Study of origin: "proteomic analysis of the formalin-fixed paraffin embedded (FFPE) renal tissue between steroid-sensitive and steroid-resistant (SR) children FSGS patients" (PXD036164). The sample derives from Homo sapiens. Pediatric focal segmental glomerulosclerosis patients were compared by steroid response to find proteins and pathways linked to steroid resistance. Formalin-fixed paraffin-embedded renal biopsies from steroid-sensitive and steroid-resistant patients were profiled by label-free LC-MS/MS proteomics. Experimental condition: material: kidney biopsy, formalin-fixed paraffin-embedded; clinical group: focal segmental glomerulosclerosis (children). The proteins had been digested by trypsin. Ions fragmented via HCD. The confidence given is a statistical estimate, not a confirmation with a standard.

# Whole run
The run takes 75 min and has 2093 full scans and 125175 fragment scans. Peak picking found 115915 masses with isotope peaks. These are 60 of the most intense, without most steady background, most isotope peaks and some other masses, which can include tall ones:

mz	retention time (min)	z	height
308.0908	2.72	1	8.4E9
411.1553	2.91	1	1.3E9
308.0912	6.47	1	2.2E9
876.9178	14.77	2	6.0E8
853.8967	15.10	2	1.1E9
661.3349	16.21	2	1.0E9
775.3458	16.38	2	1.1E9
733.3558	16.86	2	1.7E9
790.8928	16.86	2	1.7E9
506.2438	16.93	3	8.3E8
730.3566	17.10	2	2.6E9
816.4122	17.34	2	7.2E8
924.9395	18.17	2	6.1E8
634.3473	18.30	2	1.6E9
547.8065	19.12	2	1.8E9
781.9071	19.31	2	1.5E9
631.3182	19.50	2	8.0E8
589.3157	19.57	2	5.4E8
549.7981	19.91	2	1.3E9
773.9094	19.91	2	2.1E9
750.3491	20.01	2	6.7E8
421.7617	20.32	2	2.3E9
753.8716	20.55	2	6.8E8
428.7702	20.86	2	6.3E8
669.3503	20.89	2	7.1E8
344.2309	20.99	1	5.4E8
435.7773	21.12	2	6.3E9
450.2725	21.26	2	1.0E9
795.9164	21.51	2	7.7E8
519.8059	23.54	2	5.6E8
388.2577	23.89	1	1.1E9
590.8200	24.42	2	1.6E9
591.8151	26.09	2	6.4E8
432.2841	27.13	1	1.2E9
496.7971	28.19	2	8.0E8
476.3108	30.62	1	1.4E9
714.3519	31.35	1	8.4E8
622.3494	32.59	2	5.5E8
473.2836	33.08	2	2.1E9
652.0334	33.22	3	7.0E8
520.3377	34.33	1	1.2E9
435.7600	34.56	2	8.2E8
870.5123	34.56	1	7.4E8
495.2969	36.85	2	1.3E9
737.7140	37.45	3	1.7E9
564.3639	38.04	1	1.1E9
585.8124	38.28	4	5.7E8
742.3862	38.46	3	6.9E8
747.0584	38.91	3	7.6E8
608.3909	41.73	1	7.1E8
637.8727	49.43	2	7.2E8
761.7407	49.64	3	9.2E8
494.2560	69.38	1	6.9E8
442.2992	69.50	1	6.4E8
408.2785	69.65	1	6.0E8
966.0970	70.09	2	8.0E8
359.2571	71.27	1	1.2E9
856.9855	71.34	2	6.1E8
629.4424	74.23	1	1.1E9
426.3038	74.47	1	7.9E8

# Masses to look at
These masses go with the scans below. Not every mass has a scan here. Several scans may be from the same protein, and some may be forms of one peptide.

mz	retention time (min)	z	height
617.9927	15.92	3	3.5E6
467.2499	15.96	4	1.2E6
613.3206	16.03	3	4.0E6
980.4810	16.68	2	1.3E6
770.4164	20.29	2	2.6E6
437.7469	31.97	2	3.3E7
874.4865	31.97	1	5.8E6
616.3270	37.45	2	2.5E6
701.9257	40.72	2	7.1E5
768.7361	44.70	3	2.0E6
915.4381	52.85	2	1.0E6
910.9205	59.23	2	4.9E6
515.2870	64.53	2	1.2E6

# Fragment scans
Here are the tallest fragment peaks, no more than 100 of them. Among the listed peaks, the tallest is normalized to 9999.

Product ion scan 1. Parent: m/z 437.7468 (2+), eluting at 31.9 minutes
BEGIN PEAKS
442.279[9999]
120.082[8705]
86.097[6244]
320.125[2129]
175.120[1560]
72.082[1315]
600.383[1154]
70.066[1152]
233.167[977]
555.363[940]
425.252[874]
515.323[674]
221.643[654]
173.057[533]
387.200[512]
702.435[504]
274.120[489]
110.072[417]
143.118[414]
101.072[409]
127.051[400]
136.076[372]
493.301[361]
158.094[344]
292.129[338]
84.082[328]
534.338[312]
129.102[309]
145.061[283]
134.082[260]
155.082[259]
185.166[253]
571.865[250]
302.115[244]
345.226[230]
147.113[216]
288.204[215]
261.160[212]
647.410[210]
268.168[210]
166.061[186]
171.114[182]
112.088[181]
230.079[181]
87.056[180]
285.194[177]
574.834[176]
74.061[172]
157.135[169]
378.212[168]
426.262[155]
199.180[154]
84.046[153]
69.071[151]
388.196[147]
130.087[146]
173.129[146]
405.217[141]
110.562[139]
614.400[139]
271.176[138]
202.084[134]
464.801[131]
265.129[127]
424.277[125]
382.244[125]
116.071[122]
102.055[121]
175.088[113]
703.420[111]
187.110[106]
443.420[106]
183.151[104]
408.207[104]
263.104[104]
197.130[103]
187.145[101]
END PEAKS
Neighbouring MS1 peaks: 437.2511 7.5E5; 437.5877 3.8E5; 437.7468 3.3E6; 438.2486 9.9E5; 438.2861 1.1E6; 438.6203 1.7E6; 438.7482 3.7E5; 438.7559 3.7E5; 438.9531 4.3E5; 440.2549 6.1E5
Best candidate: GDFIPGLR
Certainty: almost certain
Protein: Pyruvate dehydrogenase E1 component subunit alpha, somatic form, mitochondrial (PDHA1, P08559)
Peak labels: y1 (175.120), y2 (288.204), y3 (345.226), y4 (442.279), y4(2+) (221.643), y5 (555.363), y6 (702.435), b2 (173.057), b3 (320.125), y1-NH3 (158.094), y2-NH3 (271.176), y4-NH3 (425.252), b3-H2O (302.115), a2 (145.061), a3 (292.129), int. GL-CO (143.118), int. PG (155.082), int. GL (171.114), int. FI-CO (233.167), int. FI (261.160), int. DF (263.104), int. IPG (268.168), Imm-P (70.066), Imm-L/I (86.097), Imm-R-NH3 (112.088), Imm-F (120.082)

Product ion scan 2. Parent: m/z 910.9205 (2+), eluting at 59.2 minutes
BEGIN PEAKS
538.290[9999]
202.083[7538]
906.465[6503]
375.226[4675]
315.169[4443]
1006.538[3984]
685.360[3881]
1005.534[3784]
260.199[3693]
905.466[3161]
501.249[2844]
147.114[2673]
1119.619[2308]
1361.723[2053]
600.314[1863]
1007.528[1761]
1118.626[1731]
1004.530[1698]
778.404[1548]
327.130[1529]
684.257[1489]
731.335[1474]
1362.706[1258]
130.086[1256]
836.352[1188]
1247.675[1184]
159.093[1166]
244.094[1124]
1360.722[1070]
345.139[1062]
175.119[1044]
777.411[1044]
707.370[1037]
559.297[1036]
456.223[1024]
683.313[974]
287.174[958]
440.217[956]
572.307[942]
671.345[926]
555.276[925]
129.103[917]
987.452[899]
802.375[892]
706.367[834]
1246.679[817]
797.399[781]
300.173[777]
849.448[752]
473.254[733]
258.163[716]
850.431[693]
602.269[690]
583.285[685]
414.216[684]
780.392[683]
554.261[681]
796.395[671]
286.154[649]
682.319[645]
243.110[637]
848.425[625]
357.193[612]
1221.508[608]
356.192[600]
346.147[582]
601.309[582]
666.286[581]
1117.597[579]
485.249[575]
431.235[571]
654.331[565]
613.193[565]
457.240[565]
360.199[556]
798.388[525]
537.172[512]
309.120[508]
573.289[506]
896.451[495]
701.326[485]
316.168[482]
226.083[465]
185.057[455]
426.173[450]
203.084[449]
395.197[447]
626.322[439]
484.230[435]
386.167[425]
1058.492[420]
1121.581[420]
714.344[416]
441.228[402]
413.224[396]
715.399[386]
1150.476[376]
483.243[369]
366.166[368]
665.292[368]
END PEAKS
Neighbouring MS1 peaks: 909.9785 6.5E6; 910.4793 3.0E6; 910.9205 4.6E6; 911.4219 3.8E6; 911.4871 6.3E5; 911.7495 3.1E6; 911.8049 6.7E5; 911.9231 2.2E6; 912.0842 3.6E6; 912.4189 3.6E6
Best candidate: SNIWVAGDAAC(+47.98)FYDIK
Certainty: highly likely
Protein: Apoptosis-inducing factor 1, mitochondrial (AIFM1, O95831)
Peak labels: y1 (147.114), y2 (260.199), y3 (375.226), y4 (538.290), y5 (685.360), y6 (836.352), y10 (1150.476), y11 (1221.508), b2 (202.083), b3 (315.169), b4 (501.249), b5 (600.314), y1-H2O (129.103), y1-NH3 (130.086), b2-NH3 (185.057), b4-H2O (483.243), b5-NH3 (583.285), b6-NH3 (654.331), a3 (287.174), a4 (473.254), int. AGD (244.094), int. WVA (357.193), int. NIW (414.216), Imm-W (159.093), b2 M+1 (203.084)

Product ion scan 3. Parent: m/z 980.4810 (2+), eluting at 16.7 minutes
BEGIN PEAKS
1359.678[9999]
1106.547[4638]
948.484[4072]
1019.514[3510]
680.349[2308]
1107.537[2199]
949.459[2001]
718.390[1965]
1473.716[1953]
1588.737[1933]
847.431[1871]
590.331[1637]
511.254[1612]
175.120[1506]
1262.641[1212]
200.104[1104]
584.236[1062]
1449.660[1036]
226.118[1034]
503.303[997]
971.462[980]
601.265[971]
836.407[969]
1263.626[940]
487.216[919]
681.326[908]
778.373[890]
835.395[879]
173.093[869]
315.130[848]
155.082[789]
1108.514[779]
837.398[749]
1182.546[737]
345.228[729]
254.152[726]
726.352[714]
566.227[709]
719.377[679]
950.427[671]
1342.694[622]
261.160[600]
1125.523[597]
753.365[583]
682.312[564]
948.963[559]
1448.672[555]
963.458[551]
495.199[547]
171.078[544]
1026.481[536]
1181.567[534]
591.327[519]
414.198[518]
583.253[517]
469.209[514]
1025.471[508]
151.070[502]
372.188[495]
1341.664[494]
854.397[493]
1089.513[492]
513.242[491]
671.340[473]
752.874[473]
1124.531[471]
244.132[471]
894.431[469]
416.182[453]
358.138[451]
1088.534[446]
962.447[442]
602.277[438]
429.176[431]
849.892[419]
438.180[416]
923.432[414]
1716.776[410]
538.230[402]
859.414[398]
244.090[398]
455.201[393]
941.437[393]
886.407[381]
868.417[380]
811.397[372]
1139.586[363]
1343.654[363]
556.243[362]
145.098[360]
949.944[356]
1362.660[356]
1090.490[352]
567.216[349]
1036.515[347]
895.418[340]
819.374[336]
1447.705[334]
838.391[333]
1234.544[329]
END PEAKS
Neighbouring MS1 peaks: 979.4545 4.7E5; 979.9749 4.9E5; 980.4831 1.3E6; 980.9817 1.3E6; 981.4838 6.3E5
Best candidate: ATAQDNPK(+27.99)SATEQSGTGIR
Certainty: highly likely
Protein: Apoptosis-inducing factor 1, mitochondrial (AIFM1, O95831)
Peak labels: y1 (175.120), y3 (345.228), y5 (503.303), y6 (590.331), y7 (718.390), y8 (847.431), y9 (948.484), y10 (1019.514), y11 (1106.547), y12 (1262.641), y13 (1359.678), y13(2+) (680.349), y14 (1473.716), y15 (1588.737), y17(2+) (894.431), b2 (173.093), b3 (244.132), b4 (372.188), b5 (487.216), b6 (601.265), b8 (854.397), b9 (941.437), y11-H2O (1088.534), y11-NH3 (1089.513), y13-H2O (1341.664), y13-H2O(2+) (671.340), y16-H2O(2+) (849.892), b2-H2O (155.082), b3-H2O (226.118), b5-H2O (469.209), b6-H2O (583.253), b6-NH3 (584.236), b8-H2O (836.407), b9-H2O (923.432), a2 (145.098), p-H2O(2+) (971.462), int. AQ (200.104), int. PK(+27.99) (254.152), int. AQD (315.130), int. QDN (358.138), int. TAQD (416.182), int. AQDN (429.176)

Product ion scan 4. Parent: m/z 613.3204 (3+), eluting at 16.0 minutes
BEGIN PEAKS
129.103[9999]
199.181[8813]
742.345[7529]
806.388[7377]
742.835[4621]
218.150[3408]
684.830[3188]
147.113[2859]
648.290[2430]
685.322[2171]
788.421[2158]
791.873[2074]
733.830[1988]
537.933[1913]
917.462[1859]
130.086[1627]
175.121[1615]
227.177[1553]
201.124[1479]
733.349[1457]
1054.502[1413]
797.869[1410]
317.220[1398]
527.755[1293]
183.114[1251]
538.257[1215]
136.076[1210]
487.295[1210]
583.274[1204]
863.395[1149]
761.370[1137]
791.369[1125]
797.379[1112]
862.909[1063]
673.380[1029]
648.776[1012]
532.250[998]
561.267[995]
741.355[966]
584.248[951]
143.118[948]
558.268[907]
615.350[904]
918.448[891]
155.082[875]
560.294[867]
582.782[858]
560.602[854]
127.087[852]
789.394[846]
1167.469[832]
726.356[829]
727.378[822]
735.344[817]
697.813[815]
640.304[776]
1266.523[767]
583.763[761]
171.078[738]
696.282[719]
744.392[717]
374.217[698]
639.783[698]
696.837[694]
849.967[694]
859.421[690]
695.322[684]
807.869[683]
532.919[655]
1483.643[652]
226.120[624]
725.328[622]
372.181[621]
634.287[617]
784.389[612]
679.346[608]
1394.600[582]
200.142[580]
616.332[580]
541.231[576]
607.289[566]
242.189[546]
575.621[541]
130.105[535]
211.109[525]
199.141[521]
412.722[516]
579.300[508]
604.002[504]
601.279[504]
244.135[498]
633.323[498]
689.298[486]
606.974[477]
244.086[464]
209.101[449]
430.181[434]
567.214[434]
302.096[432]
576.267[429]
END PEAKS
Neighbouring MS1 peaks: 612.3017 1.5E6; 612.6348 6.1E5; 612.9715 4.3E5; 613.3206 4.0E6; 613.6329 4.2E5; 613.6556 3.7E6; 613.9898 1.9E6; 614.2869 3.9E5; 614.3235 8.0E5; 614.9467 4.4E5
Best candidate: IIKDGEQHEDLNEVAK
Certainty: almost certain
Protein: Apoptosis-inducing factor 1, mitochondrial (AIFM1, O95831)
Peak labels: y1 (147.113), y2 (218.150), y3 (317.220), y5 (560.294), y6 (673.380), y7 (788.421), y8 (917.462), y9 (1054.502), y9(2+) (527.755), y12(2+) (684.830), y13 (1483.643), y13(2+) (742.345), y14(2+) (806.388), y15(2+) (862.909), y15(3+) (575.621), b2 (227.177), b10(2+) (583.274), b12(2+) (696.837), b13(2+) (761.370), y1-H2O (129.103), y1-NH3 (130.086), y2-NH3 (201.124), y10-H2O(2+) (582.782), y13-NH3(2+) (733.830), y14-H2O(2+) (797.379), y14-NH3(2+) (797.869), a2 (199.181), int. IK (242.189), y1-H2O M+1 (130.105)

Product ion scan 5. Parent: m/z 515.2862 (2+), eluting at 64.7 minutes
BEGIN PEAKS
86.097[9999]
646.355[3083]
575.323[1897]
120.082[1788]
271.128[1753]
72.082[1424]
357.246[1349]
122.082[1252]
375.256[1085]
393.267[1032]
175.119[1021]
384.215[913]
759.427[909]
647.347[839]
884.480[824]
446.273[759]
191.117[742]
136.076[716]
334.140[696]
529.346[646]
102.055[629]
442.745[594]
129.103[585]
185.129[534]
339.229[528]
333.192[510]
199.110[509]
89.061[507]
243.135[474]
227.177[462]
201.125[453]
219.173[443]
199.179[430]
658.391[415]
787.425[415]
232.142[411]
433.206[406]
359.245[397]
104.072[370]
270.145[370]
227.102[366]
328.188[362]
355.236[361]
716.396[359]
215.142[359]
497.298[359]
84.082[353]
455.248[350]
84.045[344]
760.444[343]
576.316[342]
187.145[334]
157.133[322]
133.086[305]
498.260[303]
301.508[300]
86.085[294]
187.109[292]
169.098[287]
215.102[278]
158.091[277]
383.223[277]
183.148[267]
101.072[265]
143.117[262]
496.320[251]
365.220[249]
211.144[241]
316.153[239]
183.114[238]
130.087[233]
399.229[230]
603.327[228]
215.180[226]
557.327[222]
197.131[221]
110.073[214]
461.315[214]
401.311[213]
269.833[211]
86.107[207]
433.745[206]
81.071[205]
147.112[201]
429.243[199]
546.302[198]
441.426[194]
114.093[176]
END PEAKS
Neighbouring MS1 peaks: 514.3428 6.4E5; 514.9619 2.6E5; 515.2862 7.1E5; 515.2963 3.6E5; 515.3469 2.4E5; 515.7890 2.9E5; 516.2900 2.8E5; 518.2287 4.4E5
Best candidate: (+27.99)-EILAELTGR
Certainty: highly likely
Protein: Pyruvate dehydrogenase E1 component subunit alpha, somatic form, mitochondrial (PDHA1, P08559)
Peak labels: y1 (175.119), y2 (232.142), y3 (333.192), y4 (446.273), y5 (575.323), y6 (646.355), y7 (759.427), b2 (271.128), b3 (384.215), b4 (455.248), y1-NH3 (158.091), y4-NH3 (429.243), a2 (243.135), int. LA-CO (157.133), int. LA (185.129), int. LT-CO (187.145), int. LT-H2O (197.131), int. LT (215.142), int. IL (227.177), Imm-E-H2O (84.045), Imm-L/I (86.097), Imm-E (102.055)

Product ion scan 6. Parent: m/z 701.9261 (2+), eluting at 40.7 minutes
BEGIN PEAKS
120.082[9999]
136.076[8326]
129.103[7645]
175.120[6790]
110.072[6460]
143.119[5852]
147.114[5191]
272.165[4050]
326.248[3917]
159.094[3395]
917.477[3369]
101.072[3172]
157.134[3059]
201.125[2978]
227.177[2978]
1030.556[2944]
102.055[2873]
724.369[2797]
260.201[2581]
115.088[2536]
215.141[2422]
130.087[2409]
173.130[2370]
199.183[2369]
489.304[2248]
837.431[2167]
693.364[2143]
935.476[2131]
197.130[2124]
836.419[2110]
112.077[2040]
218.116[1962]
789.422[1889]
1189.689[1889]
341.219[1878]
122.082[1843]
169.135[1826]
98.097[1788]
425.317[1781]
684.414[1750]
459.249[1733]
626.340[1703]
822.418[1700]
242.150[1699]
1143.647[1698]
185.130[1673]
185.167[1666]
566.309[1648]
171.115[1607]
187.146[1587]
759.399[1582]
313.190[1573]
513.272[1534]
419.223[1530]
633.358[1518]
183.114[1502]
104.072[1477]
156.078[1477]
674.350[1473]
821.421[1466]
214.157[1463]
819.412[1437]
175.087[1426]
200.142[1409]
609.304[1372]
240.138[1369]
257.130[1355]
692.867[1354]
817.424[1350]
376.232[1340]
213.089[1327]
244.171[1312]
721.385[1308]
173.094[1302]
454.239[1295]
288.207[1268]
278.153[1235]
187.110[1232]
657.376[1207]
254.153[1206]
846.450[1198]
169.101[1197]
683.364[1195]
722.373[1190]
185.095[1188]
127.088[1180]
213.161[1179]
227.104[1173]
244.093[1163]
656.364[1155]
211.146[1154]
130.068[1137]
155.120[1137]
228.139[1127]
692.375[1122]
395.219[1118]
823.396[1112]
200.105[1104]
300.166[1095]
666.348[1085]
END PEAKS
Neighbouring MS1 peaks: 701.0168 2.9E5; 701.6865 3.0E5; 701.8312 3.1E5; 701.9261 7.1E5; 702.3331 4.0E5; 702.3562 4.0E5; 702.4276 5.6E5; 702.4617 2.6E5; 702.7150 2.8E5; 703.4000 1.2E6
Best candidate: unassigned

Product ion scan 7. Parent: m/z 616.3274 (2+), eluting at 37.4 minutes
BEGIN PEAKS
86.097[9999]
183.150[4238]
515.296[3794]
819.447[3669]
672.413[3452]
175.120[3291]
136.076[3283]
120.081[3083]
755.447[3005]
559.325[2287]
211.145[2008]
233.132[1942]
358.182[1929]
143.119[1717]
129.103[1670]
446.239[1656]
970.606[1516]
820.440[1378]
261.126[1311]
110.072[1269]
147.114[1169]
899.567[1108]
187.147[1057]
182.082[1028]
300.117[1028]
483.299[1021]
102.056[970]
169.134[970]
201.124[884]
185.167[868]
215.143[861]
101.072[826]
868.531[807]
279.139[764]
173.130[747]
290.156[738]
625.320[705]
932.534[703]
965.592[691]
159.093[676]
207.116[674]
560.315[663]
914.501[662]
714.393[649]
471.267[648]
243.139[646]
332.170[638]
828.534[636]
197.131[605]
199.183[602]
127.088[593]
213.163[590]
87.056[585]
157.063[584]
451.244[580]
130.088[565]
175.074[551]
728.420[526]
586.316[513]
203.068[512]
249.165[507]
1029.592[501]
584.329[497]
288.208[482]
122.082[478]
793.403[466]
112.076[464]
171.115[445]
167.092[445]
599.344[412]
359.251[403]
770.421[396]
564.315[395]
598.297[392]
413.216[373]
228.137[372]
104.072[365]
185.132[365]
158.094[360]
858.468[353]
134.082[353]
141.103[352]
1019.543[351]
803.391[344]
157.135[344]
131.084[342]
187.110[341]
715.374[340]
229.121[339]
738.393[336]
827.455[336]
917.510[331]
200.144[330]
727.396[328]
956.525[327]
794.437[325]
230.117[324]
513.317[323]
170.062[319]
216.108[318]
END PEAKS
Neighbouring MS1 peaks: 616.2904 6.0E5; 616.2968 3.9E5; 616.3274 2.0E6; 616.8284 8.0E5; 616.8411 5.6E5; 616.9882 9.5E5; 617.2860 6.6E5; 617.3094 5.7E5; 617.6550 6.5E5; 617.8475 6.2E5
Best candidate: SDPIM(+15.99)LLK(+27.99)DR
Certainty: highly likely
Protein: Pyruvate dehydrogenase E1 component subunit alpha, somatic form, mitochondrial (PDHA1, P08559)
Peak labels: y1 (175.120), y3 (446.239), y4 (559.325), y5 (672.413), y6 (819.447), y7 (932.534), y8 (1029.592), y8(2+) (515.296), b2 (203.068), b3 (300.117), y1-NH3 (158.094), y6-CH4SO (755.447), y7-CH4SO (868.531), y8-CH4SO (965.592), y8-CH4SO(2+) (483.299), a2 (175.074), p-CH4SO(2+) (584.329), int. PIM(+15.99) (358.182), int. PIM(+15.99)L (471.267), Imm-L/I (86.097)

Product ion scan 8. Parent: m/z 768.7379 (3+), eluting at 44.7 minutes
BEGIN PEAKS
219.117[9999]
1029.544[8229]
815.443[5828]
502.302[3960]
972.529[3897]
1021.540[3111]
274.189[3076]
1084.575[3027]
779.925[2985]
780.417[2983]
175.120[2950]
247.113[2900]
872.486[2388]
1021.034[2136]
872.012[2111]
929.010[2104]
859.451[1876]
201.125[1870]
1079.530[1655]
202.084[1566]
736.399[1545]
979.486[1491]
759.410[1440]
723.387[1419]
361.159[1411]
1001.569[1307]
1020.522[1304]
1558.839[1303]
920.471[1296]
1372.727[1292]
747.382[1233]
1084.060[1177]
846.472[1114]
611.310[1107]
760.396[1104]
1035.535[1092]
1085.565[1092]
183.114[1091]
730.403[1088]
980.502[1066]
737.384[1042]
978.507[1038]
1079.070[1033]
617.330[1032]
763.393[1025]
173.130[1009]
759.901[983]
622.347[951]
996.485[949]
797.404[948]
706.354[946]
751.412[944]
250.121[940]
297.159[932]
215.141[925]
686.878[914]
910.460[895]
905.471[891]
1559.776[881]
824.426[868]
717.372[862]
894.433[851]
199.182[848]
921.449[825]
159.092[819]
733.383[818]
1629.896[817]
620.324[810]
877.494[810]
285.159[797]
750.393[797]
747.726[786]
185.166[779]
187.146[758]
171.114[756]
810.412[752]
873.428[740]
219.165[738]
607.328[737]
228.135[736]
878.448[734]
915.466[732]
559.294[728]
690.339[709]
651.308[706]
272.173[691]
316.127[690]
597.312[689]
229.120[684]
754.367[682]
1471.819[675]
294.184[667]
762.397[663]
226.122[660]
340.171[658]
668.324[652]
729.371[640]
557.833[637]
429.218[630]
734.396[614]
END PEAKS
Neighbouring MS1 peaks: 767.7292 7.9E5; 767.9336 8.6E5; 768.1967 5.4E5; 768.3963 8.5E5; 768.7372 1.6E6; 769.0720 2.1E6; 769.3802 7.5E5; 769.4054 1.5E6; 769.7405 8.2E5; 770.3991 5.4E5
Best candidate: M(+15.99)VNSNLASVEELK(+14.02)EIDVEVR
Certainty: highly likely
Protein: Pyruvate dehydrogenase E1 component subunit alpha, somatic form, mitochondrial (PDHA1, P08559)
Peak labels: y1 (175.120), y2 (274.189), y4 (502.302), y5 (617.330), y6 (730.403), y7 (859.451), y8 (1001.569), y9(2+) (557.833), y10(2+) (622.347), y11 (1372.727), y11(2+) (686.878), y12 (1471.819), y12(2+) (736.399), y13 (1558.839), y13(2+) (779.925), y14 (1629.896), y14(2+) (815.443), y16(2+) (929.010), y17(2+) (972.529), y18(2+) (1029.544), y19(2+) (1079.070), b2 (247.113), b3 (361.159), b13(2+) (723.387), y18-H2O(2+) (1020.522), y18-NH3(2+) (1021.034), b2-CH4SO (183.114), b3-CH4SO (297.159), a2 (219.117), int. VE-CO (201.125), int. NS (202.084), int. NL (228.135), int. VE (229.120), int. NSN (316.127), y18-NH3(2+) M+1 (1021.540)

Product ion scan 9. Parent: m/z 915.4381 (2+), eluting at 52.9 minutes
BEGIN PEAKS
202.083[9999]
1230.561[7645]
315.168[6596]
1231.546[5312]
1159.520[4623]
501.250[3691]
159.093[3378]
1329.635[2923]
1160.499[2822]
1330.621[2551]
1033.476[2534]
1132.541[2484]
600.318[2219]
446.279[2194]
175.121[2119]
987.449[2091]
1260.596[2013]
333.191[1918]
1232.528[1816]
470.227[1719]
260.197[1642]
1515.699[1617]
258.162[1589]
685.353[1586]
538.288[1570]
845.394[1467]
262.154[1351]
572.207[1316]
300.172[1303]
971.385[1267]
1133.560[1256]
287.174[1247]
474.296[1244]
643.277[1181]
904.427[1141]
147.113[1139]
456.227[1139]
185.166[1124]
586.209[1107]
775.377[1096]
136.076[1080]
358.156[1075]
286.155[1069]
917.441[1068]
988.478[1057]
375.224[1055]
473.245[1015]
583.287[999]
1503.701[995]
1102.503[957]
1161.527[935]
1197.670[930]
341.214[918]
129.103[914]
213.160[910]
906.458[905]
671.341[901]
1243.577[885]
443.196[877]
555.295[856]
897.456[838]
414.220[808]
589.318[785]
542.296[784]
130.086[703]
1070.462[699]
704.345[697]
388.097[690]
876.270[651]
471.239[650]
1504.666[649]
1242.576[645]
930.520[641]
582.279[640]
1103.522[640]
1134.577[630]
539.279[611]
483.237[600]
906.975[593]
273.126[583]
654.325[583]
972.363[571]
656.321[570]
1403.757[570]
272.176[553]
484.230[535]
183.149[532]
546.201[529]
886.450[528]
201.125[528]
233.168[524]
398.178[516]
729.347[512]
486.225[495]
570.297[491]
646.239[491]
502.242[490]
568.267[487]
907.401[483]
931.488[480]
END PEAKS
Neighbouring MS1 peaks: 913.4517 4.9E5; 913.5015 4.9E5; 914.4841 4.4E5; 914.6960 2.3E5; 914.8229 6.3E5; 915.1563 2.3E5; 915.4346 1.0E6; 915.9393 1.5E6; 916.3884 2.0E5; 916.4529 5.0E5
Relative to scan 2, this peptide measures about 9.04 Da heavier. Shared peaks include scan 2's b3, b4, b5, y1, y2, y3, y4 and y5. Moved by the same mass: scan 2's y6 to 845.394, y10 to 1159.520, y11 to 1230.561.
Best candidate: SNIWVAGDAAC(+57.02)FYDIK
Certainty: almost certain
Protein: Apoptosis-inducing factor 1, mitochondrial (AIFM1, O95831)
Peak labels: y1 (147.113), y2 (260.197), y3 (375.224), y4 (538.288), y5 (685.353), y6 (845.394), y8 (987.449), y9 (1102.503), y10 (1159.520), y11 (1230.561), y12 (1329.635), y13 (1515.699), b2 (202.083), b3 (315.168), b4 (501.250), b5 (600.318), b6 (671.341), y1-H2O (129.103), y1-NH3 (130.086), b4-H2O (483.237), b5-NH3 (583.287), b6-NH3 (654.325), a3 (287.174), int. WV-CO (258.162), int. IW-CO (272.176), int. WV (286.155), int. IW (300.172), Imm-Y (136.076), Imm-W (159.093)

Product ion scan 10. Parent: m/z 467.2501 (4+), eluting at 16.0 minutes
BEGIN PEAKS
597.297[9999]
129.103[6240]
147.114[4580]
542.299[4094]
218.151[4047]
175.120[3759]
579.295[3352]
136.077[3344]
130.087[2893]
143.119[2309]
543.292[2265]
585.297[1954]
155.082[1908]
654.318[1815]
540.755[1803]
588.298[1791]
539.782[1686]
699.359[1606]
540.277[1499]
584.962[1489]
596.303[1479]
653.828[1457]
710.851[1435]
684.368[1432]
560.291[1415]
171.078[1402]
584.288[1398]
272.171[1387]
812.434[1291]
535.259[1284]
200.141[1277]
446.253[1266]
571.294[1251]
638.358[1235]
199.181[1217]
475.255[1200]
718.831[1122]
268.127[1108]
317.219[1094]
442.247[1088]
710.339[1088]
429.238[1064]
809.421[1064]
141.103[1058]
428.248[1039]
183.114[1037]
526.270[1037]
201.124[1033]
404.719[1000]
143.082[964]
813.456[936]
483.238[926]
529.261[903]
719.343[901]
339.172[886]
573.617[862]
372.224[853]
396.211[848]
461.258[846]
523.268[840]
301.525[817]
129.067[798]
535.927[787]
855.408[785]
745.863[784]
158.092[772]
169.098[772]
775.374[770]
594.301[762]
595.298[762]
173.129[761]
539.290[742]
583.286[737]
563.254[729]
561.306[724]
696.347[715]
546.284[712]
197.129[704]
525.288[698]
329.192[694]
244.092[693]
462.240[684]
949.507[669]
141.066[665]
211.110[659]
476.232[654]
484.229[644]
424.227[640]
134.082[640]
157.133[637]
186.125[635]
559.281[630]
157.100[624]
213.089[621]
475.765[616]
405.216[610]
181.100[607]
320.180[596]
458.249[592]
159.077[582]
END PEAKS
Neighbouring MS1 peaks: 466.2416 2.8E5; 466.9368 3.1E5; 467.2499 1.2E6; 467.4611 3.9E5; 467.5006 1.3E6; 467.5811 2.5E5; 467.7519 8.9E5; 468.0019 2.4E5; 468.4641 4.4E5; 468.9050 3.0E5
Against scan 4, the neutral mass is about 28.03 Da heavier. Shared peaks include scan 4's y1, y2 and y3. Moved by the same mass, divided by the ion's charge: that scan's b10(2+) to 597.297, b12(2+) to 710.851, b13(2+) to 775.374, y15(3+) to 584.962.
Best candidate: IIK(+28.03)DGEQHEDLNEVAK
Certainty: more likely than not
Protein: Apoptosis-inducing factor 1, mitochondrial (AIFM1, O95831), if the peptide is right
Peak labels: y1 (147.114), y2 (218.151), y3 (317.219), y4 (446.253), y15(3+) (584.962), b8 (949.507), b8(2+) (475.255), b9(2+) (539.782), b10(2+) (597.297), b11(2+) (653.828), b12(2+) (710.851), b13(2+) (775.374), y1-H2O (129.103), y1-NH3 (130.087), y2-NH3 (201.124), y4-H2O (428.248), y4-NH3 (429.238), y5-H2O (542.299), y10-NH3(2+) (583.286), b10-H2O(2+) (588.298), a2 (199.181), y15(3+) M+1 (585.297)

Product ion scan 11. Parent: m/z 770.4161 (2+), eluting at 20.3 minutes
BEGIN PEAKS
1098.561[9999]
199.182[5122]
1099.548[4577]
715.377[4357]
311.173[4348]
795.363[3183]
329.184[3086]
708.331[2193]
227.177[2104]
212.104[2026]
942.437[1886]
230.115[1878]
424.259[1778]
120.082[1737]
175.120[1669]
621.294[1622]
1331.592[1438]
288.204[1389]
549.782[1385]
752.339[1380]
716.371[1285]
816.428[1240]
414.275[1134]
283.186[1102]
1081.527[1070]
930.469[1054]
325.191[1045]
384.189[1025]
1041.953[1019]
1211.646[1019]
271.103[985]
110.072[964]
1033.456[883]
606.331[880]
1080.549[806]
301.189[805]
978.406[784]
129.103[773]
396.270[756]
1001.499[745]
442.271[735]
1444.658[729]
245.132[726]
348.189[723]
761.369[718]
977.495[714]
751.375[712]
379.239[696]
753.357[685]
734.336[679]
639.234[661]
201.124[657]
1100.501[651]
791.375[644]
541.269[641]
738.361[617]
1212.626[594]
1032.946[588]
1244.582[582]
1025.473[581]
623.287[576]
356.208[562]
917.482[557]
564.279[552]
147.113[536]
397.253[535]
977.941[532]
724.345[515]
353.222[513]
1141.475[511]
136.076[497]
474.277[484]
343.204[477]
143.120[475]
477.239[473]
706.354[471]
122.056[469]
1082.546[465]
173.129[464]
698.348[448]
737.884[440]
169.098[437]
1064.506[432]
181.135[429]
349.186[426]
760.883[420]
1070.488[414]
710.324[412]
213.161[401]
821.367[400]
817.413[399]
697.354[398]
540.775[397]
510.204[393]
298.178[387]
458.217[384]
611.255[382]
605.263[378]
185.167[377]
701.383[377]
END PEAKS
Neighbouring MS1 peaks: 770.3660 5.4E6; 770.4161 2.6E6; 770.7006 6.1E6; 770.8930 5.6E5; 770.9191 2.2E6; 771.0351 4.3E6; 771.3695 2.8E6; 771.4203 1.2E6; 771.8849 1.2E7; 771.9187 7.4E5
Best candidate: GATVLPANTPGNVGSGK
Certainty: almost certain
Protein: Oxysterol-binding protein 1 (OSBP, P22059)
Peak labels: y1 (147.113), y4 (348.189), y8 (715.377), y9 (816.428), y10 (930.469), y11 (1001.499), y12 (1098.561), y12(2+) (549.782), y13 (1211.646), y13(2+) (606.331), b3 (230.115), b4 (329.184), b5 (442.271), y1-H2O (129.103), y8-NH3 (698.348), y8-H2O(2+) (349.186), y12-H2O (1080.549), y12-NH3 (1081.527), y12-H2O(2+) (540.775), y12-NH3(2+) (541.269), b3-H2O (212.104), b4-H2O (311.173), b5-H2O (424.259), a4 (301.189), a5 (414.275), int. PANT (384.189)
Likely also present: LLEGEDAHLSSSQFSSGSQSSR (3+, m/z 770.37): y1 (175.120), b2 (227.177), y5 (564.279), y6 (621.294), y7 (708.331), y8 (795.363), y9 (942.437), y10 (1070.488), y13 (1331.592)

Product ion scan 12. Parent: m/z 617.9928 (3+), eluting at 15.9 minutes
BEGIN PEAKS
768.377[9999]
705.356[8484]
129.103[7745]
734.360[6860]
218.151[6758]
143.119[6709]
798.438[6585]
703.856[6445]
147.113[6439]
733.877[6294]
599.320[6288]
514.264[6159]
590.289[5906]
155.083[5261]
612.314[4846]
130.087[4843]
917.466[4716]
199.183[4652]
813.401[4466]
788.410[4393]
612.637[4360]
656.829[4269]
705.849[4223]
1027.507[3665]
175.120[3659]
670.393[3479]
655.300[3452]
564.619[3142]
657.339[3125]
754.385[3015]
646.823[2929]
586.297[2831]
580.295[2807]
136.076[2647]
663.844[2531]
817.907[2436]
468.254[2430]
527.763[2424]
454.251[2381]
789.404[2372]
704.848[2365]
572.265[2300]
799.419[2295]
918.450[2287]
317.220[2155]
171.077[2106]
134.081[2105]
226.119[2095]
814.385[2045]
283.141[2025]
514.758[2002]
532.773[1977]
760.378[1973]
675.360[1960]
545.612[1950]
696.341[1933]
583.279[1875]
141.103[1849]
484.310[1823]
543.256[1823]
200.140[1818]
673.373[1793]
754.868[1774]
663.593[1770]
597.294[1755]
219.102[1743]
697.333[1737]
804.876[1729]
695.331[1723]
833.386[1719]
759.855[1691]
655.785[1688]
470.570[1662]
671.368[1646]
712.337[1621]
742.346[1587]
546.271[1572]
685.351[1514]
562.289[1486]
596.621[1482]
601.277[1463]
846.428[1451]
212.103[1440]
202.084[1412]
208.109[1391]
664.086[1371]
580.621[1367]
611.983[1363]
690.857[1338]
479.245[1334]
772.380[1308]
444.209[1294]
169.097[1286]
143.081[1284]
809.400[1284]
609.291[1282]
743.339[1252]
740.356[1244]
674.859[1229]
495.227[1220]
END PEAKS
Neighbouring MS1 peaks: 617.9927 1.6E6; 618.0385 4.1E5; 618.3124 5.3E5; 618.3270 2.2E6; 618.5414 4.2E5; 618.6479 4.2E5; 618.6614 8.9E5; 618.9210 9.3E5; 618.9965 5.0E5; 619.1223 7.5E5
Relative to scan 4, the neutral mass is about 14.02 Da heavier. Recurring here: scan 4's y1, y2, y3, y7, y8, y9(2+) and y13(2+). Moved by the same mass, divided by the ion's charge: that scan's b10(2+) to 590.289, b12(2+) to 703.856, b13(2+) to 768.377, y14(2+) to 813.401, y15(3+) to 580.295.
Best candidate: IIK(+14.02)DGEQHEDLNEVAK
Certainty: more likely than not
Alternatives: IIKD(+14.02)GEQHEDLNEVAK [less likely]
These differ only in where the modification sits.
Protein: Apoptosis-inducing factor 1, mitochondrial (AIFM1, O95831)
Peak labels (best match): y1 (147.113), y2 (218.151), y3 (317.220), y7 (788.410), y8 (917.466), y9(2+) (527.763), y13(2+) (742.346), y13(3+) (495.227), y14(2+) (813.401), y15(3+) (580.295), b4 (484.310), b7 (798.438), b8(2+) (468.254), b9(2+) (532.773), b10(2+) (590.289), b11(2+) (646.823), b12(2+) (703.856), b13(2+) (768.377), b14(2+) (817.907), y1-H2O (129.103), y1-NH3 (130.087), y2-H2O (200.140), y10-NH3(2+) (583.279), y14-NH3(2+) (804.876), b12-NH3(2+) (695.331), b13-NH3(2+) (759.855), b14-NH3(2+) (809.400), a2 (199.183), p-H2O(3+) (611.983), p-NH3(3+) (612.314), int. K(+14.02)DGE (444.209)

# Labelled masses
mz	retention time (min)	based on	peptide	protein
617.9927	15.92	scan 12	IIK(+14.02)DGEQHEDLNEVAK (site uncertain)	AIFM1
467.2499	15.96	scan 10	IIK(+28.03)DGEQHEDLNEVAK (uncertain)	AIFM1, if the peptide is right
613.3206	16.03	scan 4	IIKDGEQHEDLNEVAK	AIFM1
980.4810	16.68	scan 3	ATAQDNPK(+27.99)SATEQSGTGIR	AIFM1
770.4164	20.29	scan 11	GATVLPANTPGNVGSGK	OSBP
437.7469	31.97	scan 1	GDFIPGLR	PDHA1
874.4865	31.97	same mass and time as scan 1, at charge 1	GDFIPGLR	PDHA1
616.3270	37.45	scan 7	SDPIM(+15.99)LLK(+27.99)DR	PDHA1
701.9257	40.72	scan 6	unknown	-
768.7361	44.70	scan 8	M(+15.99)VNSNLASVEELK(+14.02)EIDVEVR	PDHA1
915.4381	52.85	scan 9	SNIWVAGDAAC(+57.02)FYDIK	AIFM1
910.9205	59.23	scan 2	SNIWVAGDAAC(+47.98)FYDIK	AIFM1
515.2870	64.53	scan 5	(+27.99)-EILAELTGR	PDHA1

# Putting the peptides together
- Scans 1, 5, 7 and 8: 4 peptides of Pyruvate dehydrogenase E1 component subunit alpha, somatic form, mitochondrial (PDHA1, P08559). These scans cover residues 133-141, 246-253 and 314-343 of its 390 residues.
- Scans 2, 3, 4, 9 and 12: 3 peptides of Apoptosis-inducing factor 1, mitochondrial (AIFM1, O95831). These scans cover residues 431-446, 511-529 and 591-606 of its 613 residues. Scan 10 may belong here too.